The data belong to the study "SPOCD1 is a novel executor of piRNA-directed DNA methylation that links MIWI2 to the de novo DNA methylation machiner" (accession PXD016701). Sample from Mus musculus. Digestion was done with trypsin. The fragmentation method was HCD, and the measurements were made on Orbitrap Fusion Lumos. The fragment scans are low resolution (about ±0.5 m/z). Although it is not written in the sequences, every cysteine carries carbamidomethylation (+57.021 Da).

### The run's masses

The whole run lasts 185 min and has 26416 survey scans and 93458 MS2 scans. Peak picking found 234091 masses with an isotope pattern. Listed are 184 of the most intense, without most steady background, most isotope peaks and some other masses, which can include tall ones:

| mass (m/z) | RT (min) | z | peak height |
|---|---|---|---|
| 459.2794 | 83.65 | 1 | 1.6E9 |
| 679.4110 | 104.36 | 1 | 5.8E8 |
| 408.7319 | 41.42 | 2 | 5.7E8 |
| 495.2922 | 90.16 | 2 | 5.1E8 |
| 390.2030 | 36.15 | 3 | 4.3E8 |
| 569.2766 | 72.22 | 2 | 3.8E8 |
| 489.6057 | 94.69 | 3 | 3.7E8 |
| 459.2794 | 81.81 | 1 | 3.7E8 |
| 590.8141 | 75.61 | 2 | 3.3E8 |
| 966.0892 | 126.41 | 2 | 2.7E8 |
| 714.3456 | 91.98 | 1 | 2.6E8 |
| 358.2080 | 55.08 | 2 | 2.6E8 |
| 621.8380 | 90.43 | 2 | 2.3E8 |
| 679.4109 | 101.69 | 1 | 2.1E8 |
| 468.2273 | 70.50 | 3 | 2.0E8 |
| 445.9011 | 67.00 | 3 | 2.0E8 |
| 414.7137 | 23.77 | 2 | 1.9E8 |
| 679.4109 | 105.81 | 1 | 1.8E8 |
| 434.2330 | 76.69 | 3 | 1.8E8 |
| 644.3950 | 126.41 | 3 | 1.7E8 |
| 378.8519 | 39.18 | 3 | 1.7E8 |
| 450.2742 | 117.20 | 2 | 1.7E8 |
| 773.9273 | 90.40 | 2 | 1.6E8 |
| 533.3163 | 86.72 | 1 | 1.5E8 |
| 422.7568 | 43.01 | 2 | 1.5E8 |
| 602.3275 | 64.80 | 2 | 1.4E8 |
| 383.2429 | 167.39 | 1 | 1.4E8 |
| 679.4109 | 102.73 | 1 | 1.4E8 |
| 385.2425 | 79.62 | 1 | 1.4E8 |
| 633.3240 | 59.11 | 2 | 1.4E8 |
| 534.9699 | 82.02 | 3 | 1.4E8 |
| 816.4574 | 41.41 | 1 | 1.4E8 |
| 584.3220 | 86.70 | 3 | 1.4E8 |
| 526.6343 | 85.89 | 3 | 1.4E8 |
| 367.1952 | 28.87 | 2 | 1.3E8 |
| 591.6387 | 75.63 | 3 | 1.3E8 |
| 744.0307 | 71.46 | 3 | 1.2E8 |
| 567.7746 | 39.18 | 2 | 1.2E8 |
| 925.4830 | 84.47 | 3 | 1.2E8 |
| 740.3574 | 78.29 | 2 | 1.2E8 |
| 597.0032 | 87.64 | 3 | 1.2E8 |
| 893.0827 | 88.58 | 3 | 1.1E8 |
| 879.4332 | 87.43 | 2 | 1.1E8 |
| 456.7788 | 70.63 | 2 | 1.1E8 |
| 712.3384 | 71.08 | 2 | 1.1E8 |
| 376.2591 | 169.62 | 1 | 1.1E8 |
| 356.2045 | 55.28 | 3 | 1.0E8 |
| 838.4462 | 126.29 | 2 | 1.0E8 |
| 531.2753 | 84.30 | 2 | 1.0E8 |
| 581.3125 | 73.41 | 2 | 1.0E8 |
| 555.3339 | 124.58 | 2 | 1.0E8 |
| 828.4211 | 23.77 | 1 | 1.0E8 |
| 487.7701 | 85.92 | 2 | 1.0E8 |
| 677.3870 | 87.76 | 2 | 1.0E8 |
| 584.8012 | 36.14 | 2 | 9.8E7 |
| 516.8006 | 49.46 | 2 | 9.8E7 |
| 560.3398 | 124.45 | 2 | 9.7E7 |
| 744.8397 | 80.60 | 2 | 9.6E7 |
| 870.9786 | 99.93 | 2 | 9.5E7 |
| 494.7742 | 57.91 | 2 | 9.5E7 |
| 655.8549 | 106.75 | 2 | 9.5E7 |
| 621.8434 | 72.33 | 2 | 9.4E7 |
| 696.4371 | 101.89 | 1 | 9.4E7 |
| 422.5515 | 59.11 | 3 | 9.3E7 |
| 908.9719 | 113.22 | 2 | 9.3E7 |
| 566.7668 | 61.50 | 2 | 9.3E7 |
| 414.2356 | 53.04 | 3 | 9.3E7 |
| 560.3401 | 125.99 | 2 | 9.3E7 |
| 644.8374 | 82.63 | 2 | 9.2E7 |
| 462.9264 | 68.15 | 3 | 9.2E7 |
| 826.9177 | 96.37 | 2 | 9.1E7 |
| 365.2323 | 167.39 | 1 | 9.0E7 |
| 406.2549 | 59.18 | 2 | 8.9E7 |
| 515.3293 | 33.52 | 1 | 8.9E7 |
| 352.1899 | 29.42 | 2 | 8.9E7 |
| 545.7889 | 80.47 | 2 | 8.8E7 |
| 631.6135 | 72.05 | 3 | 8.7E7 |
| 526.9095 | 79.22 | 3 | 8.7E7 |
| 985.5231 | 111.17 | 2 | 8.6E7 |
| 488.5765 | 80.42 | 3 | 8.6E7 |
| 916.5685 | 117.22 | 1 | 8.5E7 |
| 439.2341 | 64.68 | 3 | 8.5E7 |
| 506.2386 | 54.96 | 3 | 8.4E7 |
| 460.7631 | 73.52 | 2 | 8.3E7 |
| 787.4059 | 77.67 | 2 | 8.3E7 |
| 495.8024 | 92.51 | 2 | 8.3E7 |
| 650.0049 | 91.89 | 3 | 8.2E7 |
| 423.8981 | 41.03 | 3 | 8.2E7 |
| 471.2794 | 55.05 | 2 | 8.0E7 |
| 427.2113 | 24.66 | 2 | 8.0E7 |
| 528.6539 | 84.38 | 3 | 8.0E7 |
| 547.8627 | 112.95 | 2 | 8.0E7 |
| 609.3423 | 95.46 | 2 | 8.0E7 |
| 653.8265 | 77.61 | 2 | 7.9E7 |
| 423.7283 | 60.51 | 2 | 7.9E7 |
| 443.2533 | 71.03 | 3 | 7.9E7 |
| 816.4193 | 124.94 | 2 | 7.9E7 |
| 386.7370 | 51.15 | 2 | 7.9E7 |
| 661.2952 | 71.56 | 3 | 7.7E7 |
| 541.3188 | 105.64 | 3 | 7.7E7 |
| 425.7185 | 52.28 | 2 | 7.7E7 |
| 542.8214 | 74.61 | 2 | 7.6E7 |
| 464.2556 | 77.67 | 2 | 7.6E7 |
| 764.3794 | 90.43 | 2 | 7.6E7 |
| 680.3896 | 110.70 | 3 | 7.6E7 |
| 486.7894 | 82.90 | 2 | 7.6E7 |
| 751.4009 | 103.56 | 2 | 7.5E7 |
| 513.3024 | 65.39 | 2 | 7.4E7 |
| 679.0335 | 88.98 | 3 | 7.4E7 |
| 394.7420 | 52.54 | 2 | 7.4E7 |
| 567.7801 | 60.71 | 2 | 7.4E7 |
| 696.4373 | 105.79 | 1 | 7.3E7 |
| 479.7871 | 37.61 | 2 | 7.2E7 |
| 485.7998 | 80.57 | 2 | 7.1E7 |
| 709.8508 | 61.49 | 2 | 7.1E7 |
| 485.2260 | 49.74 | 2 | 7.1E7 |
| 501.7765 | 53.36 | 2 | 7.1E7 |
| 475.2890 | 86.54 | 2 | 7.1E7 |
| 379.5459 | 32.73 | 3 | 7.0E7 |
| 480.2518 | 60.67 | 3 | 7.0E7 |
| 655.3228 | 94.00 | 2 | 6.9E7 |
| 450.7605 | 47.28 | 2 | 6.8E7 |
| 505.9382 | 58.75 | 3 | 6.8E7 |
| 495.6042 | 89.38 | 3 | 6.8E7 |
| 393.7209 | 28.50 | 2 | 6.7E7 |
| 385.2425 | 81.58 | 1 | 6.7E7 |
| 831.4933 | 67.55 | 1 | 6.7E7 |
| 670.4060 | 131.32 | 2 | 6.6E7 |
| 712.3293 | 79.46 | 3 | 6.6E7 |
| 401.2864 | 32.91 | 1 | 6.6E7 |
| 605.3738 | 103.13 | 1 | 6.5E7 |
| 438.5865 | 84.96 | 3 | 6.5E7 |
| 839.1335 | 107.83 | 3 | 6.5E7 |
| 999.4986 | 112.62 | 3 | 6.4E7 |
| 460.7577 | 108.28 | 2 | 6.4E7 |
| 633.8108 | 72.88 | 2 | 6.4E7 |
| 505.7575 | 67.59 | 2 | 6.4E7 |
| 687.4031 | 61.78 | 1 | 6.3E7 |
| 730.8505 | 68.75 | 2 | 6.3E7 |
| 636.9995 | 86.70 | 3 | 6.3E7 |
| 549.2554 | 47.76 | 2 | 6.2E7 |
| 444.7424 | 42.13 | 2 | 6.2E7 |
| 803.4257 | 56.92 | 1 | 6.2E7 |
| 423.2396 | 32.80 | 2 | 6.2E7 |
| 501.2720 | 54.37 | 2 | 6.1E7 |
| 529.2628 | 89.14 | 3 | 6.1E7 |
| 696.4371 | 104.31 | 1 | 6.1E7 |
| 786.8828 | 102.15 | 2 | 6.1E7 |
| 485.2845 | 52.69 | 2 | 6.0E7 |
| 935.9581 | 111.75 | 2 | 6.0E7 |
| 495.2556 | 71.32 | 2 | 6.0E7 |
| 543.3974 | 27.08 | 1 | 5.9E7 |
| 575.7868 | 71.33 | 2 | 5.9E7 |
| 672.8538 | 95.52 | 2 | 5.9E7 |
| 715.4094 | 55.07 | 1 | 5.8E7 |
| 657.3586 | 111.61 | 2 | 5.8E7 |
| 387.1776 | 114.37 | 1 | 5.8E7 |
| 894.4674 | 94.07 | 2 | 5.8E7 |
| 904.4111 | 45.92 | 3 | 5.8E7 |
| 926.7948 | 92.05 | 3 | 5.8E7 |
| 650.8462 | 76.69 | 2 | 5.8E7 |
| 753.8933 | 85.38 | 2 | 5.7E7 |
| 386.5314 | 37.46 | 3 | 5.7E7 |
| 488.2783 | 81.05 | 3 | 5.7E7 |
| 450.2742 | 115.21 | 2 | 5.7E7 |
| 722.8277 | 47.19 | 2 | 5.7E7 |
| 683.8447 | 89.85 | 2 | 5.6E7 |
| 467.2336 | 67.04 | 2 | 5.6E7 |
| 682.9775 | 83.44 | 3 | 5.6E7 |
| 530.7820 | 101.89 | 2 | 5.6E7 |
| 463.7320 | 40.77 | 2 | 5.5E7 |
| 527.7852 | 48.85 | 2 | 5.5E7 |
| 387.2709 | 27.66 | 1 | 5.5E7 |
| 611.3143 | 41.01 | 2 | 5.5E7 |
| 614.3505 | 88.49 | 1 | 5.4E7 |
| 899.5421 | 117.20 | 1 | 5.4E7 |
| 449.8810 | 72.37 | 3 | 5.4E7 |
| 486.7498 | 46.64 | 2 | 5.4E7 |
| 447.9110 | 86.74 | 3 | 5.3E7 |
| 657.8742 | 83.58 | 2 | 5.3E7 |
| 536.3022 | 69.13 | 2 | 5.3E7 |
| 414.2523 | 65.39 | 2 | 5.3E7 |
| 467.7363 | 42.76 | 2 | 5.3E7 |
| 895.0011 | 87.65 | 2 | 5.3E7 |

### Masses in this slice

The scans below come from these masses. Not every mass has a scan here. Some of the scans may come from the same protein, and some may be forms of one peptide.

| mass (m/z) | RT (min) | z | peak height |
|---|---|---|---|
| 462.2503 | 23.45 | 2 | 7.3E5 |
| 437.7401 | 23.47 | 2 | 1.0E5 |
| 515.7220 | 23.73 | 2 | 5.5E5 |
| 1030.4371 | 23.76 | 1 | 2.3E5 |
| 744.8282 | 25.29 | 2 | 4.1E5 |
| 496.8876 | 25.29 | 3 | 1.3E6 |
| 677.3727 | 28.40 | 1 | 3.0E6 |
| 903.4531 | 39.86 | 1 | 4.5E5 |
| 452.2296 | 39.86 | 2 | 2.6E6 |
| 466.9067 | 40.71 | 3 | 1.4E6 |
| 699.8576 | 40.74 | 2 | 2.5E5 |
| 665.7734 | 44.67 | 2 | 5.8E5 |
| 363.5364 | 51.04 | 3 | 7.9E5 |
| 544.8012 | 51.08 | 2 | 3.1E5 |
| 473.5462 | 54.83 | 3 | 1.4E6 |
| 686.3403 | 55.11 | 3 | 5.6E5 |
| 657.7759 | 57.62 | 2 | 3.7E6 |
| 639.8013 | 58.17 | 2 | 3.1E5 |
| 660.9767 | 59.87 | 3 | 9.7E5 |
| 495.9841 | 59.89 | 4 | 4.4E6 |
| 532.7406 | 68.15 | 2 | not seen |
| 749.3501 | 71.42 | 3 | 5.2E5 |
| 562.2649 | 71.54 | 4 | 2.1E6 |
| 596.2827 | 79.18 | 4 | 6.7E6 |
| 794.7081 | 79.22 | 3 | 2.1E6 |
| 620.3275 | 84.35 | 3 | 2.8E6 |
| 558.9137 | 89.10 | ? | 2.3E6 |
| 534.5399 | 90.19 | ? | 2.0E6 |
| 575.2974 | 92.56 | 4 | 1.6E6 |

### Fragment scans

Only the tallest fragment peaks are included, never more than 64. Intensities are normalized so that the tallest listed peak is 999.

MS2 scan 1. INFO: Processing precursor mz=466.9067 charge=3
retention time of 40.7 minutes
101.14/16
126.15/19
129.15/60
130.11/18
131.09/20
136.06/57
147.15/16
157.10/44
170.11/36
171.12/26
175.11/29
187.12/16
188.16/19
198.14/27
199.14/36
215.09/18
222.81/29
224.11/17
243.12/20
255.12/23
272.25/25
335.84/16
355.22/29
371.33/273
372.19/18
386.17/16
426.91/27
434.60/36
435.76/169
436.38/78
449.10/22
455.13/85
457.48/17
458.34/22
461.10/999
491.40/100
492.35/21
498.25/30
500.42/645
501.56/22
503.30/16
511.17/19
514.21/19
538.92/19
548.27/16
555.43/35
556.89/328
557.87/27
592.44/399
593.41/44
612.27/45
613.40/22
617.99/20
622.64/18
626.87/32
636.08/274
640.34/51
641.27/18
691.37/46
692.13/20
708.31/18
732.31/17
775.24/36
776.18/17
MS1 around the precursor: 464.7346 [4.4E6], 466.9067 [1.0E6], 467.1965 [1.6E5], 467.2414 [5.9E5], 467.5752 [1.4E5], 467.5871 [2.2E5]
Fragment ions:
* 157.10 = y1-H2O
* 175.11 = y1
* 198.14 = b2-H2O
* 199.14 = b2-NH3
* 255.12 = y2-NH3
* 272.25 = y2
* 371.33 = y6²⁺
* 435.76 = y7²⁺
* 461.10 = parent-H2O³⁺
* 491.40 = y8-H2O²⁺
* 500.42 = y8²⁺
* 556.89 = y9²⁺
* 592.44 = y10²⁺
* 636.08 = y11²⁺
* 640.34 = b6-H2O
* 641.27 = b6-H2O iso1
Rank 1: QSALEEARQNPR (99%)

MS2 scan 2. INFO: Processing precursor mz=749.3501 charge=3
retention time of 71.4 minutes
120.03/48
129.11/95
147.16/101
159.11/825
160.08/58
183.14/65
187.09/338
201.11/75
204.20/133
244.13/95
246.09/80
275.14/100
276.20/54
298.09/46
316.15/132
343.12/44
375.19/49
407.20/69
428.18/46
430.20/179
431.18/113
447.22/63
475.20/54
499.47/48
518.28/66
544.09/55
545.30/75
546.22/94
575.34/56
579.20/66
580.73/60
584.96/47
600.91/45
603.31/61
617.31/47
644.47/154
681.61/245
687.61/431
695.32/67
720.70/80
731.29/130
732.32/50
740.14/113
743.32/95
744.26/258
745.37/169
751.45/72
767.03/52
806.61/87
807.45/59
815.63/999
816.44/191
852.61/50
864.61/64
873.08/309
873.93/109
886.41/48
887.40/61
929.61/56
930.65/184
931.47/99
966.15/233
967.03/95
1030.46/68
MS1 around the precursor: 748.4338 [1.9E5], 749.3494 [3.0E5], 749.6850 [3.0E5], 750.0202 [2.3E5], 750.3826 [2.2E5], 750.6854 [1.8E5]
Fragment ions:
* 120.03 = F immonium
* 129.11 = y1-H2O
* 147.16 = y1
* 159.11 = a2
* 187.09 = b2
* 204.20 = y2
* 298.09 = b3-H2O
* 316.15 = b3
* 430.20 = y4
* 617.31 = b6
* 644.47 = y17³⁺
* 687.61 = y18³⁺
* 695.32 = b12²⁺
* 720.70 = y19³⁺
* 744.26 = y7
* 767.03 = y13²⁺
* 806.61 = y14-H2O²⁺
* 815.63 = y14²⁺
* 873.08 = y15²⁺
* 930.65 = y16²⁺
* 966.15 = y17²⁺
* 1030.46 = y18²⁺
Rank 1: SVEADDPFKDRELPGCPEGK (99%)

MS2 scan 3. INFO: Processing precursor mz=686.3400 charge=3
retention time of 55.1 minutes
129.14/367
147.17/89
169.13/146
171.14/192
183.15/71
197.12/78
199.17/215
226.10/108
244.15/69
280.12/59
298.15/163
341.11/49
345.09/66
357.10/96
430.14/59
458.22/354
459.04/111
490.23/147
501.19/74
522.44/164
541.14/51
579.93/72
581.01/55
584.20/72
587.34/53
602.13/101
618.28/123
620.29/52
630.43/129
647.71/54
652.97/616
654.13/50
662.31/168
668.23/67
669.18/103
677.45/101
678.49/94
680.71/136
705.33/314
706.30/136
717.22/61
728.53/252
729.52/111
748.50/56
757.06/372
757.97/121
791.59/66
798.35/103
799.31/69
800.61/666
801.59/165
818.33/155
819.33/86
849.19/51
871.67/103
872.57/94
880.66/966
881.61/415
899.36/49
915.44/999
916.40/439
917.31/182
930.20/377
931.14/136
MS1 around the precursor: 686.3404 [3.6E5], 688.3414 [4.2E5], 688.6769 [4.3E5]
Fragment ions:
* 171.14 = a2
* 199.17 = b2
* 280.12 = b3-H2O
* 298.15 = b3
* 458.22 = b4
* 459.04 = b4 iso1
* 490.23 = y5
* 522.44 = y10²⁺
* 579.93 = y11²⁺
* 584.20 = b6-H2O
* 602.13 = b6
* 618.28 = y6
* 630.43 = y12²⁺
* 652.97 = y19³⁺
* 680.71 = parent-H2O³⁺
* 705.33 = y7
* 706.30 = y7 iso1
* 728.53 = y14²⁺
* 757.06 = y15²⁺
* 791.59 = y16-H2O²⁺
* 798.35 = b8
* 800.61 = y16²⁺
* 818.33 = y8
* 819.33 = y8 iso1
* 880.66 = y17²⁺
* 899.36 = b9
* 915.44 = y9
* 916.40 = y9 iso1
* 930.20 = y18²⁺
Rank 1: TPVCSGPVTDKPLSQGNSGR (99%)

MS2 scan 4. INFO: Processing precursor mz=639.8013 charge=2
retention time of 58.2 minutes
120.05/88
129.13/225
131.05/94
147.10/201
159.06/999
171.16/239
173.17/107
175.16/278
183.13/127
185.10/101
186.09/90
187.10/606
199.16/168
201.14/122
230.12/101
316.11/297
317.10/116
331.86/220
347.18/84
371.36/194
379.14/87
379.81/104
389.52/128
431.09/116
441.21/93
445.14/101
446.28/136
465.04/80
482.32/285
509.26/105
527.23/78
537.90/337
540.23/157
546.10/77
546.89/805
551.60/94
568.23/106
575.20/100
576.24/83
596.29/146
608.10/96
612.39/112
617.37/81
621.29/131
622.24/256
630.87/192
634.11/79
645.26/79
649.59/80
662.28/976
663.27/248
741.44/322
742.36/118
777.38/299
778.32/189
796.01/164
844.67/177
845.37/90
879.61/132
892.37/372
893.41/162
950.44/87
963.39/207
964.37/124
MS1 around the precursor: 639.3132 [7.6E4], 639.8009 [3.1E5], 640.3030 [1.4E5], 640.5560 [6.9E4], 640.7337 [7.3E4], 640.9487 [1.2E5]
Compared with scan 2, this peptide measures about 967.44 Da lighter. Recurring here: scan 2's b2 and b3. Moved by the same mass, divided by the ion's charge: scan 2's y14²⁺ to 331.86 (y5²⁺ here), y17²⁺ to 482.32 (y8²⁺ here), y18²⁺ to 546.89 (y9²⁺ here).
Fragment ions:
* 120.05 = F immonium
* 159.06 = a2
* 175.16 = y1
* 187.10 = b2
* 316.11 = b3
* 331.86 = y5²⁺
* 482.32 = y8²⁺
* 537.90 = y9-H2O²⁺
* 546.89 = y9²⁺
* 596.29 = y10²⁺
* 630.87 = parent-H2O²⁺
* 645.26 = y5-NH3
* 662.28 = y5
* 663.27 = y5 iso1
* 777.38 = y6
* 778.32 = y6 iso1
* 892.37 = y7
* 893.41 = y7 iso1
* 963.39 = y8
* 964.37 = y8 iso1
Rank 1: SVEADDPFKDR (99%)

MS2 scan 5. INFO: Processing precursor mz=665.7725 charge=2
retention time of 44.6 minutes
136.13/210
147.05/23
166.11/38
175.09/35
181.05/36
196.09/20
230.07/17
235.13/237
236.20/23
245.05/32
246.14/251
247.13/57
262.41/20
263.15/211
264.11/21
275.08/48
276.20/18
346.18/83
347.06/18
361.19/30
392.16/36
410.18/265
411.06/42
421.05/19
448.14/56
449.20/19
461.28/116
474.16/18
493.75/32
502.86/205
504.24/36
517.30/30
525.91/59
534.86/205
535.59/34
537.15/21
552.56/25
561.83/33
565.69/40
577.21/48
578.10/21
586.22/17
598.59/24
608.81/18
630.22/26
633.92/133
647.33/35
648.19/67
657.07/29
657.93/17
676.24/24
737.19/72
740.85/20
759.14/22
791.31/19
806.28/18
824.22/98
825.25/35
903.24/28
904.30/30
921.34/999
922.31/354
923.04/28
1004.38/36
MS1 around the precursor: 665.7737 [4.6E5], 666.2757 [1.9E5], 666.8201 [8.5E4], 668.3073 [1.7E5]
Fragment ions:
* 175.09 = y1
* 235.13 = a2
* 245.05 = b2-H2O
* 246.14 = y2
* 263.15 = b2
* 361.19 = y3
* 392.16 = b3-H2O
* 410.18 = b3
* 411.06 = b3 iso1
* 448.14 = y4
* 449.20 = y4 iso1
* 461.28 = y8²⁺
* 534.86 = y9²⁺
* 577.21 = y5
* 578.10 = y5 iso1
* 806.28 = y7-H2O
* 824.22 = y7
* 825.25 = y7 iso1
* 903.24 = y8-H2O
* 904.30 = y8-NH3
* 921.34 = y8
* 922.31 = y8 iso1
Rank 1: YVM(+15.99)PSCESDAR (99%)

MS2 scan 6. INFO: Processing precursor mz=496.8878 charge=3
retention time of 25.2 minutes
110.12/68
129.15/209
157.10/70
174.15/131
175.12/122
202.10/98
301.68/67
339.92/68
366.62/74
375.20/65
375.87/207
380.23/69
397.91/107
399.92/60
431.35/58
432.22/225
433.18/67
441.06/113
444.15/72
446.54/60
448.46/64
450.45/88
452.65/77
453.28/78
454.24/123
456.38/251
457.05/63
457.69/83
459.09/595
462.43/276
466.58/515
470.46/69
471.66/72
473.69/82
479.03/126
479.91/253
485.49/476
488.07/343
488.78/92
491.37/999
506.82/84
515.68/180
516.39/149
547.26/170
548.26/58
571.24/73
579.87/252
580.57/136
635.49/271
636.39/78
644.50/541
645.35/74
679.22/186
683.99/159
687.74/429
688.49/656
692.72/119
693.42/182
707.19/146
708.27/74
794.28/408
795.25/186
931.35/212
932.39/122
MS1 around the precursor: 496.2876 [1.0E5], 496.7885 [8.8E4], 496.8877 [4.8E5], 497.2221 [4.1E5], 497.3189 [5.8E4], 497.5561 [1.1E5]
Fragment ions:
* 110.12 = H immonium
* 157.10 = y1-H2O
* 174.15 = a2
* 175.12 = y1
* 202.10 = b2
* 397.91 = y6²⁺
* 432.22 = y3
* 433.18 = y3 iso1
* 459.09 = y11³⁺ or b4
* 466.58 = y7²⁺
* 471.66 = b8²⁺
* 506.82 = y8-H2O²⁺
* 515.68 = y8²⁺
* 547.26 = y4
* 548.26 = y4 iso1
* 579.87 = y9²⁺
* 644.50 = y10²⁺
* 687.74 = y11²⁺
* 707.19 = y5
* 708.27 = y5 iso1
* 794.28 = y6
* 795.25 = y6 iso1
* 931.35 = y7
* 932.39 = y7 iso1
Rank 1: NSEKVHSCDQER (99%)

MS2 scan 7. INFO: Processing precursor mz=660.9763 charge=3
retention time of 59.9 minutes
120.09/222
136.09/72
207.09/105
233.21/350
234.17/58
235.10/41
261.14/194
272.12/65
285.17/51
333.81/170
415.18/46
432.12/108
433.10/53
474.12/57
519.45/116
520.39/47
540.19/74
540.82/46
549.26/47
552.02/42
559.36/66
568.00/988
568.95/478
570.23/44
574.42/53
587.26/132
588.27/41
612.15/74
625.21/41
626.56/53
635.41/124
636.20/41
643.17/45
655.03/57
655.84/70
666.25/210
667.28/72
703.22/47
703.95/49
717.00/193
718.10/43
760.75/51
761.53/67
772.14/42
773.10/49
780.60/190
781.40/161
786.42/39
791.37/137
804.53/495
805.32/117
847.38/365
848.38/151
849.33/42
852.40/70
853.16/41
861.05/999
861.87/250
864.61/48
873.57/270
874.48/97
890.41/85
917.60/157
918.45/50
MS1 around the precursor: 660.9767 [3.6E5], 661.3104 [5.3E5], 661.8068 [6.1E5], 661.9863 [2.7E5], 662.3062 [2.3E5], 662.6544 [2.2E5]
Fragment ions:
* 120.09 = F immonium
* 233.21 = a2
* 261.14 = b2
* 272.12 = y2
* 285.17 = y4²⁺
* 333.81 = y5²⁺
* 432.12 = y3
* 519.45 = y8²⁺
* 568.00 = y9²⁺
* 625.21 = y10²⁺
* 666.25 = y5
* 667.28 = y5 iso1
* 703.22 = y11²⁺
* 760.75 = y12²⁺
* 804.53 = y13²⁺
* 847.38 = b7
* 848.38 = b7 iso1
* 861.05 = y14²⁺
* 917.60 = y15²⁺
Rank 1: FLISDRDPPCNPHCPR (99%)

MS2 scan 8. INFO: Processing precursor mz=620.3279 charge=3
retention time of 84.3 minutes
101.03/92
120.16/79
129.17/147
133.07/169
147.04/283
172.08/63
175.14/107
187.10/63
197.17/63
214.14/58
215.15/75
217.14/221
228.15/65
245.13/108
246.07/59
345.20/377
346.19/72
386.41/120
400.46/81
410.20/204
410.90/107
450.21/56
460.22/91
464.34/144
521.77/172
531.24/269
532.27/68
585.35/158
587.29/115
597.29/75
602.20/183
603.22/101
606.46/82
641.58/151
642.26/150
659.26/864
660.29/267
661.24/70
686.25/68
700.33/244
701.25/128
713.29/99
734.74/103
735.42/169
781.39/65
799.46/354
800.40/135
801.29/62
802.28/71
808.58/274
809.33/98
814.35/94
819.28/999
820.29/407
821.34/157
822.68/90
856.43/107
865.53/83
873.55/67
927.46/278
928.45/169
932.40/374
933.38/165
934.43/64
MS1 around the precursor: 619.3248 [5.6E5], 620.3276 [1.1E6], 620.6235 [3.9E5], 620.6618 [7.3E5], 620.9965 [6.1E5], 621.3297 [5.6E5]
Fragment ions:
* 172.08 = b3²⁺
* 175.14 = y1
* 187.10 = a2
* 197.17 = b2-H2O
* 215.15 = b2
* 345.20 = y3
* 400.46 = b7²⁺
* 410.20 = y8²⁺
* 460.22 = y4
* 464.34 = b8²⁺
* 531.24 = y5
* 532.27 = y5 iso1
* 587.29 = b5
* 602.20 = y6
* 642.26 = y7-NH3
* 659.26 = y7
* 660.29 = y7 iso1
* 700.33 = b6 or b13²⁺
* 781.39 = b7-H2O
* 799.46 = b7
* 800.40 = b7 iso1
* 802.28 = y8-NH3
* 819.28 = y8
* 820.29 = y8 iso1
* 873.55 = y16²⁺
* 927.46 = b8
* 928.45 = b8 iso1
* 932.40 = y9
* 933.38 = y9 iso1
Rank 1: LTKEDLVQICGAADGIR (99%)

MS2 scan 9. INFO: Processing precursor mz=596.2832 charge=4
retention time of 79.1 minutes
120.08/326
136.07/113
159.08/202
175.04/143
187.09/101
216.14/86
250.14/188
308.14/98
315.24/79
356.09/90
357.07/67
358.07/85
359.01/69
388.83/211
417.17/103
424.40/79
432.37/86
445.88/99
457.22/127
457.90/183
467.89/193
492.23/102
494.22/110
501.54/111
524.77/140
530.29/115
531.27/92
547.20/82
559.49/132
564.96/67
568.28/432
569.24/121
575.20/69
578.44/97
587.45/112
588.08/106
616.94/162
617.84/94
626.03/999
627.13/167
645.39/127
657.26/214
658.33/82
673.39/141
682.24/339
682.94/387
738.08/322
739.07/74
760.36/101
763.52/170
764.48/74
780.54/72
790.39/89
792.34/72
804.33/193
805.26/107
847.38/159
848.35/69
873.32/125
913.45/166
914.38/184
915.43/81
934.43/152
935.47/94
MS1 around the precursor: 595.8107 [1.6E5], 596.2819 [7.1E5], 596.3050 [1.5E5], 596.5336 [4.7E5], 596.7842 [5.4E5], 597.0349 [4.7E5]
Fragment ions:
* 120.08 = F immonium
* 136.07 = Y immonium
* 159.08 = W immonium
* 175.04 = y1
* 308.14 = b3
* 417.17 = y3
* 424.40 = y7²⁺
* 467.89 = y8²⁺
* 494.22 = b4
* 524.77 = y9²⁺
* 530.29 = y4
* 568.28 = y10²⁺
* 626.03 = y11²⁺
* 645.39 = y5
* 657.26 = b5
* 658.33 = b5 iso1
* 682.24 = y12²⁺
* 738.08 = y18³⁺
* 760.36 = y6
* 804.33 = b6
* 805.26 = b6 iso1
* 847.38 = y7
* 848.35 = y7 iso1
* 873.32 = b7-H2O
* 934.43 = y8
* 935.47 = y8 iso1
Rank 1: VAHWYFSQLDSNSSDDINKR (99%)

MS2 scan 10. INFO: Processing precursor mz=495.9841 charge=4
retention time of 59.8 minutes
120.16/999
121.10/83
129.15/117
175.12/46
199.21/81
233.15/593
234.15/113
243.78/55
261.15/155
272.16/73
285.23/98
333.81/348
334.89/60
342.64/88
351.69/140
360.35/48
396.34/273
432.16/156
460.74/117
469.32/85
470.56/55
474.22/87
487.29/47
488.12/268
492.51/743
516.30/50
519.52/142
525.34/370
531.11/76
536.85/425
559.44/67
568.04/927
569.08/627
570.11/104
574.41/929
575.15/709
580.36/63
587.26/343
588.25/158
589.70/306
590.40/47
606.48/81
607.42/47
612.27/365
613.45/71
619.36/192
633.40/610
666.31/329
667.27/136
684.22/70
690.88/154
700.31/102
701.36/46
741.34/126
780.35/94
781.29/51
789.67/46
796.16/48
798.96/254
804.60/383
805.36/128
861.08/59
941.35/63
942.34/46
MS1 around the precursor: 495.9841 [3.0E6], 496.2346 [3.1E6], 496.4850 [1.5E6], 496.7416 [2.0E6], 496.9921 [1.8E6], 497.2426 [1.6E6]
Same neutral mass as scan 7, in a different charge state and at about the same time. Recurring here: scan 7's y3, y4²⁺, y5, y5²⁺, y8²⁺, y9²⁺, y13²⁺ and y14²⁺.
Fragment ions:
* 120.16 = F immonium
* 175.12 = y1
* 233.15 = a2
* 261.15 = b2
* 272.16 = y2
* 285.23 = y4²⁺
* 333.81 = y5²⁺
* 432.16 = y3
* 469.32 = y11³⁺
* 519.52 = y8²⁺
* 536.85 = y13³⁺
* 568.04 = y9²⁺
* 574.41 = y14³⁺
* 612.27 = y15³⁺
* 666.31 = y5
* 667.27 = y5 iso1
* 780.35 = y6
* 781.29 = y6 iso1
* 804.60 = y13²⁺
* 861.08 = y14²⁺
Rank 1: FLISDRDPPCNPHCPR (99%)

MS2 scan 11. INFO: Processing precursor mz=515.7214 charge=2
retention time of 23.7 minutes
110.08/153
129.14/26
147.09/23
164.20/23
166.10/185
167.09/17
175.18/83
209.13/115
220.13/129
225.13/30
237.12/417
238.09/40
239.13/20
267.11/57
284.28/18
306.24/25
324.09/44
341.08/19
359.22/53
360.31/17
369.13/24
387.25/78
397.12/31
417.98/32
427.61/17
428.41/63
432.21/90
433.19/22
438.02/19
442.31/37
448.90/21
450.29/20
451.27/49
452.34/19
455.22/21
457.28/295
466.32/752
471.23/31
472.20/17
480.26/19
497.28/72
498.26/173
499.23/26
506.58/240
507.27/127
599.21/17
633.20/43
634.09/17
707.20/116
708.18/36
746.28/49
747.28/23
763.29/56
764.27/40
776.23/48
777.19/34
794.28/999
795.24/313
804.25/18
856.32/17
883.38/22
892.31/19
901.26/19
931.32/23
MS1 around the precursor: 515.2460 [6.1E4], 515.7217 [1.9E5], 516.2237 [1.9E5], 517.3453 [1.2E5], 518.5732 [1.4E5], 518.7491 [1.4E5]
Against scan 6, the neutral mass is about 458.21 Da lighter. Recurring here: scan 6's y1, y3, y5, y6, y7 and y7²⁺.
Fragment ions:
* 110.08 = H immonium
* 175.18 = y1
* 209.13 = a2
* 220.13 = b2-NH3
* 237.12 = b2
* 306.24 = b3-H2O
* 324.09 = b3
* 432.21 = y3
* 433.19 = y3 iso1
* 457.28 = y7-H2O²⁺
* 466.32 = y7²⁺
* 506.58 = parent-H2O²⁺
* 599.21 = b5
* 707.20 = y5
* 708.18 = y5 iso1
* 776.23 = y6-H2O
* 794.28 = y6
* 795.24 = y6 iso1
* 856.32 = b7
* 931.32 = y7
Rank 1: VHSCDQER (99%)

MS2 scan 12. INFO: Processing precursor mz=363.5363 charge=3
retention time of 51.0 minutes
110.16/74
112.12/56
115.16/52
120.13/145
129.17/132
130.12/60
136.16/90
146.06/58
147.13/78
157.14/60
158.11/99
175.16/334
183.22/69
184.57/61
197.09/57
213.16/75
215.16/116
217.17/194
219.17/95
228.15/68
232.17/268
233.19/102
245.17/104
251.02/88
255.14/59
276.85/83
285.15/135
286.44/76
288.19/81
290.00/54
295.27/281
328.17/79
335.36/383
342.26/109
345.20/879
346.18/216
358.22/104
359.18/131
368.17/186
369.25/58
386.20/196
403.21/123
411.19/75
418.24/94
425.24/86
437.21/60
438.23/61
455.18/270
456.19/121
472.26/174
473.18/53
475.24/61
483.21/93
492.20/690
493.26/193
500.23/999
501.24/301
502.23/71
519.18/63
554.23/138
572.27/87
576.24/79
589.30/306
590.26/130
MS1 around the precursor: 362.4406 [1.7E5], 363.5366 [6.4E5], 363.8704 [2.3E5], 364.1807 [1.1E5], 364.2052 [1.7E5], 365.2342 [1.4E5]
Fragment ions:
* 120.13 = F immonium
* 129.17 = a1
* 158.11 = y1-NH3
* 175.16 = y1
* 228.15 = b2
* 232.17 = y2
* 285.15 = b3
* 295.27 = y5²⁺
* 328.17 = y3-NH3
* 345.20 = y3
* 368.17 = b4-H2O
* 386.20 = b4
* 403.21 = y7²⁺
* 475.24 = y4-NH3
* 492.20 = y4
* 493.26 = y4 iso1
* 500.23 = b5
* 501.24 = b5 iso1
* 589.30 = y5
* 590.26 = y5 iso1
Rank 1: RAGTNPFIGR (99%)

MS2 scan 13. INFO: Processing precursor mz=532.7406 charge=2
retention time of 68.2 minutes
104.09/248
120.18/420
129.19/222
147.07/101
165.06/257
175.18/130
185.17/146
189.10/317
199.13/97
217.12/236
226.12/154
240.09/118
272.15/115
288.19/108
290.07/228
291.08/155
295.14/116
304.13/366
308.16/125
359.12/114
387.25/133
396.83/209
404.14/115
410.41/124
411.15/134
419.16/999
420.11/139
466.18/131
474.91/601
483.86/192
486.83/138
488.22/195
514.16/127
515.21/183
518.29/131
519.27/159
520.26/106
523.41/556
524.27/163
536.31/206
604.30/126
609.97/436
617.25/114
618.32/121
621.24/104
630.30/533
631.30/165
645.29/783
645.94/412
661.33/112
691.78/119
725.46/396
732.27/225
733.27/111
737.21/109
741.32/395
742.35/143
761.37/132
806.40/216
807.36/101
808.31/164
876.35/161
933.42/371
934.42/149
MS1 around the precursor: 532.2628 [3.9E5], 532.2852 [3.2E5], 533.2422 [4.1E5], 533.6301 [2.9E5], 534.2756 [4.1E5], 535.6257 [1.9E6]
Fragment ions:
* 129.19 = y1-H2O
* 147.07 = y1
* 189.10 = b2
* 304.13 = b3
* 387.25 = y4-NH3
* 404.14 = y4
* 514.16 = b5-H2O
* 523.41 = parent-H2O²⁺
* 630.30 = y6
* 631.30 = y6 iso1
* 661.33 = b6
* 761.37 = y7
* 876.35 = y8
* 933.42 = y9
* 934.42 = y9 iso1
Rank 1: MGDMPELSGK (95%)

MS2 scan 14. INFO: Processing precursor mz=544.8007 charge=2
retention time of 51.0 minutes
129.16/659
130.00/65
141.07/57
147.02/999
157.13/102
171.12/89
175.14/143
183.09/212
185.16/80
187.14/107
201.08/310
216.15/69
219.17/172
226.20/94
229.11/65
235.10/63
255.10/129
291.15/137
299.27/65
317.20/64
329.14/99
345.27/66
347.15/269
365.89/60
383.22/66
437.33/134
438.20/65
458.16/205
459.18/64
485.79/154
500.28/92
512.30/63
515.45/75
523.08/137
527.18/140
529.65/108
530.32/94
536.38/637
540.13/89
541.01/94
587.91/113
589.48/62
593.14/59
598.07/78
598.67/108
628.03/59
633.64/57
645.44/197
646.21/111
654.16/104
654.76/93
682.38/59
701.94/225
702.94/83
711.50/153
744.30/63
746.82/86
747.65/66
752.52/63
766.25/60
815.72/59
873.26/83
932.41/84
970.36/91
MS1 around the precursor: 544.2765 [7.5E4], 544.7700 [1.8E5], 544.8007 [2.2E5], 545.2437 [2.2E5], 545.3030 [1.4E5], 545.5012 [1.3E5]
Fragment ions: none made
Rank 1: unassigned

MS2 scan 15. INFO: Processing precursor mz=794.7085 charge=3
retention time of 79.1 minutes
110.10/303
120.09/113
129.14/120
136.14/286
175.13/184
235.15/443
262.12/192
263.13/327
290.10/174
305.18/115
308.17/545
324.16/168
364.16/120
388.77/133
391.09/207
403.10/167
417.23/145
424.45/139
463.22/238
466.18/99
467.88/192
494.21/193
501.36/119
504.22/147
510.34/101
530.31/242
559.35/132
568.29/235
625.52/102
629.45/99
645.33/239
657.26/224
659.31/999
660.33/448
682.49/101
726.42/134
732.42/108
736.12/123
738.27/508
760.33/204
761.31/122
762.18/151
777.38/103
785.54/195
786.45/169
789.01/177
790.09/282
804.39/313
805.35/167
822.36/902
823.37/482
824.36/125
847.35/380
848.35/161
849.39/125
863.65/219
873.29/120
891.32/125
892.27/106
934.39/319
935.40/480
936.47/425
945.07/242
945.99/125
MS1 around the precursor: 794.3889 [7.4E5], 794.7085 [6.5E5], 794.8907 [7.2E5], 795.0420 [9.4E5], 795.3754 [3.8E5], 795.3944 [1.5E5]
Same neutral mass as scan 9, in a different charge state and at about the same time. Shared peaks include scan 9's y5, y6, y7, y8, y8²⁺, y10²⁺, y12²⁺ and y18³⁺.
Fragment ions:
* 110.10 = H immonium
* 120.09 = F immonium
* 136.14 = Y immonium
* 175.13 = y1
* 290.10 = b3-H2O
* 308.17 = b3
* 417.23 = y3
* 466.18 = a4
* 467.88 = y8²⁺
* 494.21 = b4
* 510.34 = b8²⁺
* 530.31 = y4
* 568.29 = y10²⁺
* 645.33 = y5
* 657.26 = b5
* 682.49 = y12²⁺
* 738.27 = y18³⁺
* 760.33 = y6
* 761.31 = y6 iso1
* 790.09 = y14²⁺
* 804.39 = b6
* 805.35 = b6 iso1
* 847.35 = y7
* 848.35 = y7 iso1
* 863.65 = y15²⁺
* 891.32 = b7
* 934.39 = y8
* 945.07 = y16²⁺
Rank 1: VAHWYFSQLDSNSSDDINKR (99%)

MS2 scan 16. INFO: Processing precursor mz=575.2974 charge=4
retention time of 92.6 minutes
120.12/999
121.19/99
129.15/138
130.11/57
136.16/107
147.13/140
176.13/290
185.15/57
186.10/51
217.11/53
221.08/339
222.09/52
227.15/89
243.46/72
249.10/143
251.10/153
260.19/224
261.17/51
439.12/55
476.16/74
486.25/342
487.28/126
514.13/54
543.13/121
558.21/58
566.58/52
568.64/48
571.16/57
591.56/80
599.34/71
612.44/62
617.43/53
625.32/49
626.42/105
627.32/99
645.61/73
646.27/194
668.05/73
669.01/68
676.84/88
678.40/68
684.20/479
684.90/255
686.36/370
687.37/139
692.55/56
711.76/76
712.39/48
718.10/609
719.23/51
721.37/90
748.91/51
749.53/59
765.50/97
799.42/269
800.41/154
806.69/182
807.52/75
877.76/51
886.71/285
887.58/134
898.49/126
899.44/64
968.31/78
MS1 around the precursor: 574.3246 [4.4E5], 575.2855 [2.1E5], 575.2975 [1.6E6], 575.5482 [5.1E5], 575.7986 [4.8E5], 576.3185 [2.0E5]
Fragment ions:
* 120.12 = F immonium
* 129.15 = y1-H2O
* 136.16 = Y immonium
* 147.13 = y1
* 221.08 = a2
* 249.10 = b2
* 260.19 = y2
* 486.25 = y4
* 487.28 = y4 iso1
* 591.56 = y15³⁺
* 599.34 = y5
* 626.42 = y11-H2O²⁺
* 684.20 = y17³⁺
* 686.36 = y6
* 687.37 = y6 iso1
* 718.10 = b18³⁺ or y18³⁺
* 748.91 = y13²⁺
* 799.42 = y7
* 800.41 = y7 iso1
* 806.69 = y14²⁺
* 886.71 = y15²⁺
* 898.49 = y8
* 899.44 = y8 iso1
Rank 1: FTDYCDLNKDKVISLPELK (99%)

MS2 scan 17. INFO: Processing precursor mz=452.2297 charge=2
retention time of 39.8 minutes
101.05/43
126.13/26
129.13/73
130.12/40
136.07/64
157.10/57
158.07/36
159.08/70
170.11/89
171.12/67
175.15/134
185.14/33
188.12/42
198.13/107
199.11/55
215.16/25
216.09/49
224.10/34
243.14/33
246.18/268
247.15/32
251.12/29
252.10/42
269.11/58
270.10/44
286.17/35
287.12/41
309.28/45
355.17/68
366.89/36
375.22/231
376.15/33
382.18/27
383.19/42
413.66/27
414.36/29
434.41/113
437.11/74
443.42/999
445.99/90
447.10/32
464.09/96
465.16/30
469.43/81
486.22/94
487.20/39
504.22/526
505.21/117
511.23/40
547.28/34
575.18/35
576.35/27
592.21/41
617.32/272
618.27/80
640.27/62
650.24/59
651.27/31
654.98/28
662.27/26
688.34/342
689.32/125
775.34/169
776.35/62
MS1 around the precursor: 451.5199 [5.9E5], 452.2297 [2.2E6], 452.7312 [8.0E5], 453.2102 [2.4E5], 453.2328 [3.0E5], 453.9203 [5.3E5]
Fragment ions:
* 101.05 = a1
* 157.10 = y1-H2O
* 175.15 = y1
* 188.12 = a2
* 198.13 = b2-H2O
* 216.09 = b2
* 246.18 = y2
* 269.11 = b3-H2O
* 287.12 = b3
* 375.22 = y3
* 376.15 = y3 iso1
* 382.18 = b4-H2O
* 383.19 = b4-NH3
* 443.42 = parent-H2O²⁺
* 486.22 = y4-H2O
* 504.22 = y4
* 505.21 = y4 iso1
* 511.23 = b5-H2O
* 617.32 = y5
* 618.27 = y5 iso1
* 640.27 = b6-H2O
* 688.34 = y6
* 689.32 = y6 iso1
* 775.34 = y7
* 776.35 = y7 iso1
Rank 1: QSALEEAR (99%)

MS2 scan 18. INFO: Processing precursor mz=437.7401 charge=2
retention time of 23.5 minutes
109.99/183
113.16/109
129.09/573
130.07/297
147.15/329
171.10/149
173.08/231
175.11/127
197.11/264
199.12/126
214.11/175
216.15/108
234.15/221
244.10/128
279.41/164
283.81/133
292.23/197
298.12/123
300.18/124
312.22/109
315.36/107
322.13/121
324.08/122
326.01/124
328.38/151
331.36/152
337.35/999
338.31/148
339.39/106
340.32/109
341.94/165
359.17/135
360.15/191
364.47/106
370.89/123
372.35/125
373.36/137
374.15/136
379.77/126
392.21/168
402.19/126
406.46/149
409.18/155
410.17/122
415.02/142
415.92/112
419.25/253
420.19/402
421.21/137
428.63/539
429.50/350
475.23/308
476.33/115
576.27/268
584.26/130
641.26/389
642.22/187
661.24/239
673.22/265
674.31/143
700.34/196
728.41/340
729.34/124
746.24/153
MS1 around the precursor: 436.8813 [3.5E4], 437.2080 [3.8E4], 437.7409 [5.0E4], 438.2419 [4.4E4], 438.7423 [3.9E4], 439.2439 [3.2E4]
Fragment ions:
* 129.09 = y1-H2O
* 147.15 = y1
* 216.15 = y2-H2O
* 234.15 = y2
* 300.18 = a3
* 402.19 = y5-NH3
* 419.25 = y5
* 428.63 = parent-H2O²⁺
* 584.26 = b6
* 641.26 = b7
* 642.22 = b7 iso1
* 728.41 = b8
Rank 1: KQAQAGGSK (75%); else GRPTTAGSK (10%); else another sequence or form (15%)
The fragments do not clearly separate these candidates.

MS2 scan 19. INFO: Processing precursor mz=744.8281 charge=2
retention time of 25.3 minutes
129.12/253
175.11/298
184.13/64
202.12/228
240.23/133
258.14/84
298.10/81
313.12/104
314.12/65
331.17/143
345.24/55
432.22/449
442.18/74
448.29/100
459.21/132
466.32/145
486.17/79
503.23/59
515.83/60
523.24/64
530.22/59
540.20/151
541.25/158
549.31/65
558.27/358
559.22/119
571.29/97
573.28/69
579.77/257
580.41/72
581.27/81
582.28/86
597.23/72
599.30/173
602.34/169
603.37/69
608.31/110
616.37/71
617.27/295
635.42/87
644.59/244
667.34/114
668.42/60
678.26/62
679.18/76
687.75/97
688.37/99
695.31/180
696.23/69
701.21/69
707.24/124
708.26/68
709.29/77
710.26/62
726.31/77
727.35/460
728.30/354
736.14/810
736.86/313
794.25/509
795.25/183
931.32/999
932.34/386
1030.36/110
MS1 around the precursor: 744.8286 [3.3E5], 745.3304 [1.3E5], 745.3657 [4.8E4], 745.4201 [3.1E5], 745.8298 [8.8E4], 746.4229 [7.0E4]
The same neutral mass as scan 6, at another charge and at about the same time. Recurring here: scan 6's y3, y5, y6, y7, y7²⁺, y8²⁺, y9²⁺ and y11²⁺.
Fragment ions:
* 175.11 = y1
* 184.13 = b2-H2O
* 202.12 = b2
* 313.12 = b3-H2O
* 331.17 = b3
* 432.22 = y3
* 442.18 = b4-NH3
* 459.21 = b4
* 466.32 = y7²⁺
* 515.83 = y8²⁺
* 540.20 = b5-H2O
* 541.25 = b5-NH3
* 558.27 = b5
* 559.22 = b5 iso1
* 579.77 = y9²⁺
* 635.42 = y10-H2O²⁺
* 667.34 = a6
* 678.26 = b6-NH3
* 687.75 = y11²⁺
* 695.31 = b6
* 696.23 = b6 iso1
* 707.24 = y5
* 708.26 = y5 iso1
* 736.14 = parent-H2O²⁺
* 794.25 = y6
* 795.25 = y6 iso1
* 931.32 = y7
* 932.34 = y7 iso1
* 1030.36 = y8
Rank 1: NSEKVHSCDQER (99%)

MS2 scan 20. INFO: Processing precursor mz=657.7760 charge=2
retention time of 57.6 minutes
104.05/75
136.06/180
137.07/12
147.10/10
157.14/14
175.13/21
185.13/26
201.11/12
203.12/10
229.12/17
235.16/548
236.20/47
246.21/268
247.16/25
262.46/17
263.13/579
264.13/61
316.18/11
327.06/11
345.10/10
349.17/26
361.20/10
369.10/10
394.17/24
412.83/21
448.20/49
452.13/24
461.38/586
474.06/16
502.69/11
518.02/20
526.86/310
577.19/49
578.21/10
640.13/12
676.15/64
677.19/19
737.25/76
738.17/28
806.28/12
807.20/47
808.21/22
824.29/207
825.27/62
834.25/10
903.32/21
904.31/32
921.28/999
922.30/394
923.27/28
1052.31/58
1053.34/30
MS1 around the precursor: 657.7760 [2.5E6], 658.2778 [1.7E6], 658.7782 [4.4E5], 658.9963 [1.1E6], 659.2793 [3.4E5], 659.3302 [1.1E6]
Relative to scan 5, the neutral mass is about 15.99 Da lighter. Recurring here: scan 5's y1, y2, y3, y4, y5, y7, y8 and y8²⁺. Shifted by that mass, divided by the ion's charge: that scan's b3 to 394.17, y9²⁺ to 526.86.
Fragment ions:
* 104.05 = M immonium
* 175.13 = y1
* 235.16 = a2
* 246.21 = y2
* 263.13 = b2
* 361.20 = y3
* 394.17 = b3
* 412.83 = y7²⁺
* 448.20 = y4
* 452.13 = y8-H2O²⁺
* 461.38 = y8²⁺
* 526.86 = y9²⁺
* 577.19 = y5
* 737.25 = y6
* 807.20 = y7-NH3
* 808.21 = y7-NH3 iso1
* 824.29 = y7
* 825.27 = y7 iso1
* 903.32 = y8-H2O
* 904.31 = y8-NH3
* 921.28 = y8
* 922.30 = y8 iso1
Rank 1: YVMPSCESDAR (99%)

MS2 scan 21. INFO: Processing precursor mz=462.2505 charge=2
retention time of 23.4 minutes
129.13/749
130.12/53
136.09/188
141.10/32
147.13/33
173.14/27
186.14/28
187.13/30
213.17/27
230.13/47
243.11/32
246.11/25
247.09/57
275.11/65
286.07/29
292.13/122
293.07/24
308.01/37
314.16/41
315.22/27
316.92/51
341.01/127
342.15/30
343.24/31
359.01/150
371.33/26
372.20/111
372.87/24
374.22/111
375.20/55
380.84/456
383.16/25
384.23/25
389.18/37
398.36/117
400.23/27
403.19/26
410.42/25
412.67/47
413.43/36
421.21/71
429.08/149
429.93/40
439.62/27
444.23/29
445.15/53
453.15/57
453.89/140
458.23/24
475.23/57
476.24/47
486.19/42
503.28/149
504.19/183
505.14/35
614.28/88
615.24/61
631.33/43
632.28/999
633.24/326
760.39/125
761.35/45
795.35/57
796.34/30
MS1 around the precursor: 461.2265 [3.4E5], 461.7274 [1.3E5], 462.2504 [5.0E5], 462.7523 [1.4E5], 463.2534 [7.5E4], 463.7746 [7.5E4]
Fragment ions:
* 129.13 = y1-H2O
* 147.13 = y1
* 275.11 = b2-NH3
* 292.13 = b2
* 374.22 = y3
* 380.84 = y6²⁺
* 403.19 = b3-H2O
* 421.21 = b3
* 503.28 = y4
* 614.28 = y5-H2O
* 632.28 = y5
* 633.24 = y5 iso1
* 760.39 = y6
* 761.35 = y6 iso1
Rank 1: YKEEARK (70%); else another sequence or form (30%)

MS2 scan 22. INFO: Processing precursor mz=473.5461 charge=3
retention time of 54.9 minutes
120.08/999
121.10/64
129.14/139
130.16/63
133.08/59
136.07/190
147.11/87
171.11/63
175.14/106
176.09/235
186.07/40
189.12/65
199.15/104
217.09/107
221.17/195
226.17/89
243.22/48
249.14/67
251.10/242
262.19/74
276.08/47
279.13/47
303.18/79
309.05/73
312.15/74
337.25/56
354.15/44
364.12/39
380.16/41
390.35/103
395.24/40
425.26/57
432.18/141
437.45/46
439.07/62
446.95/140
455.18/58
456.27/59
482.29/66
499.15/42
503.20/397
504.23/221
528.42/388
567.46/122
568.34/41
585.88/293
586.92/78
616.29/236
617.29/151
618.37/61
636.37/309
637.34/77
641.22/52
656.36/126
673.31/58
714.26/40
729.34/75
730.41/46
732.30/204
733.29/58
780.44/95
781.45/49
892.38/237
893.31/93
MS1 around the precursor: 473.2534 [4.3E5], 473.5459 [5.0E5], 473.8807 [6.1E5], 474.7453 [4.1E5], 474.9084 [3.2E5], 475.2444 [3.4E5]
Against scan 16, this peptide measures about 879.54 Da lighter. The peaks in common include scan 16's b2 and y1. Moved by the same mass, divided by the ion's charge: that scan's y13²⁺ to 309.05 (y5²⁺ here), y15²⁺ to 446.95 (y7²⁺ here).
Fragment ions:
* 120.08 = F immonium
* 129.14 = y1-H2O
* 136.07 = Y immonium
* 147.11 = y1
* 221.17 = a2
* 249.14 = b2
* 262.19 = y2
* 309.05 = y5²⁺
* 364.12 = b3
* 446.95 = y7²⁺
* 499.15 = a4
* 504.23 = y4
* 528.42 = y8²⁺
* 585.88 = y9²⁺
* 636.37 = y10²⁺
* 732.30 = y6
* 733.29 = y6 iso1
* 892.38 = y7
* 893.31 = y7 iso1
Rank 1: FTDYCDLNKDK (99%)

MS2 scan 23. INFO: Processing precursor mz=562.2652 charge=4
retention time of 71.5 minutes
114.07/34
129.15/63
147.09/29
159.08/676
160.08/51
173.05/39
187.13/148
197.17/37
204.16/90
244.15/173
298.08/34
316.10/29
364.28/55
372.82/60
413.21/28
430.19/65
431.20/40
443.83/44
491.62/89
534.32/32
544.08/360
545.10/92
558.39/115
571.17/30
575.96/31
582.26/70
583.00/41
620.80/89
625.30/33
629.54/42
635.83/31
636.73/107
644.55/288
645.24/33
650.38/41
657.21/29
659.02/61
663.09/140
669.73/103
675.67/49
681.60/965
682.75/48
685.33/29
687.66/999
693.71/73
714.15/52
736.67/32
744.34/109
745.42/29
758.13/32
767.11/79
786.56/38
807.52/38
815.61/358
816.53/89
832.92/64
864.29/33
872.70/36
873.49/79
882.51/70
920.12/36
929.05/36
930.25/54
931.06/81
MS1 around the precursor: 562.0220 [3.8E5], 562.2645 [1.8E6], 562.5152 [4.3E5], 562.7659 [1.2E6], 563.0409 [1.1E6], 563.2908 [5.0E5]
Same neutral mass as scan 2, in a different charge state and at about the same time. Recurring here: scan 2's y1, y2, y4, y7, y13²⁺, y14²⁺, y17³⁺ and y18³⁺.
Fragment ions:
* 129.15 = y1-H2O
* 147.09 = y1
* 159.08 = a2
* 187.13 = b2
* 204.16 = y2
* 413.21 = y4-NH3
* 430.19 = y4
* 544.08 = y14³⁺ or b10-H2O²⁺
* 644.55 = y17³⁺
* 681.60 = b18³⁺ or y18-H2O³⁺
* 687.66 = y18³⁺
* 744.34 = y7
* 745.42 = y7 iso1
* 767.11 = y13²⁺
* 815.61 = y14²⁺
Rank 1: SVEADDPFKDRELPGCPEGK (98%)

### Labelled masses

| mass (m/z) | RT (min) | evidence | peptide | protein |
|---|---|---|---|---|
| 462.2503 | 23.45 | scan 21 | YKEEARK (uncertain) | - |
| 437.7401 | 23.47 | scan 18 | KQAQAGGSK (uncertain) | Zc3h15, if the peptide is right |
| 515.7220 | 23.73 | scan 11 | VHSCDQER | Smoc1 |
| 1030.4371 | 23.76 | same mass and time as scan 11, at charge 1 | VHSCDQER | Smoc1 |
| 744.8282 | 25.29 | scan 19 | NSEKVHSCDQER | Smoc1 |
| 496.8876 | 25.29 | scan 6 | NSEKVHSCDQER | Smoc1 |
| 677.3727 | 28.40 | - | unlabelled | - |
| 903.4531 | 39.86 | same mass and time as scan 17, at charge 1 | QSALEEAR | Smoc1 |
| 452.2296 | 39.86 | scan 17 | QSALEEAR | Smoc1 |
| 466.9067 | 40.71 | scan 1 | QSALEEARQNPR | Smoc1 |
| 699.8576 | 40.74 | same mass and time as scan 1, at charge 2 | QSALEEARQNPR | Smoc1 |
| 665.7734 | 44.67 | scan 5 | YVM(+15.99)PSCESDAR | Smoc1 |
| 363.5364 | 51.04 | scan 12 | RAGTNPFIGR | Smoc1 |
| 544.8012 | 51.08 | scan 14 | unlabelled | - |
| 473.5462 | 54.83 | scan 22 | FTDYCDLNKDK | Smoc1 |
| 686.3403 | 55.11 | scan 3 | TPVCSGPVTDKPLSQGNSGR | Smoc1 |
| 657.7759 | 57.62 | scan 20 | YVMPSCESDAR | Smoc1 |
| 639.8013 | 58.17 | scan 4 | SVEADDPFKDR | Smoc1 |
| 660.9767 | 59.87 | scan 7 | FLISDRDPPCNPHCPR | Smoc1 |
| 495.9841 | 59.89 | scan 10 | FLISDRDPPCNPHCPR | Smoc1 |
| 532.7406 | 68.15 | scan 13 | MGDMPELSGK | Ubp1 |
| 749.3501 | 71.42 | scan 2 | SVEADDPFKDRELPGCPEGK | Smoc1 |
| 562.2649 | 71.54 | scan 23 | SVEADDPFKDRELPGCPEGK | Smoc1 |
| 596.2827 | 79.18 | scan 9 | VAHWYFSQLDSNSSDDINKR | Smoc1 |
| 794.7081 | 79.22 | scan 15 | VAHWYFSQLDSNSSDDINKR | Smoc1 |
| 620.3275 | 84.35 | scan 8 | LTKEDLVQICGAADGIR | Ubp1 |
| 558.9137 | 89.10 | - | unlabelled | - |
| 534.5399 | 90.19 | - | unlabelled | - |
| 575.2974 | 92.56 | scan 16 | FTDYCDLNKDKVISLPELK | Smoc1 |

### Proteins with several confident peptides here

- Scans 1, 2, 3, 4, 5, 6, 7, 9, 10, 11, 12, 15, 16, 17, 19, 20, 22 and 23: 13 peptides of SPARC-related modular calcium-binding protein 1 (Smoc1, Q8BLY1). These scans cover residues 33-48, 154-173, 230-253, 297-307, 310-329, 373-392, 414-432 and 452-461 of its 463 residues.
- Scans 8 and 13: 2 peptides of Upstream-binding protein 1 (Ubp1, Q811S7). These scans cover residues 102-111 and 400-416 of its 540 residues.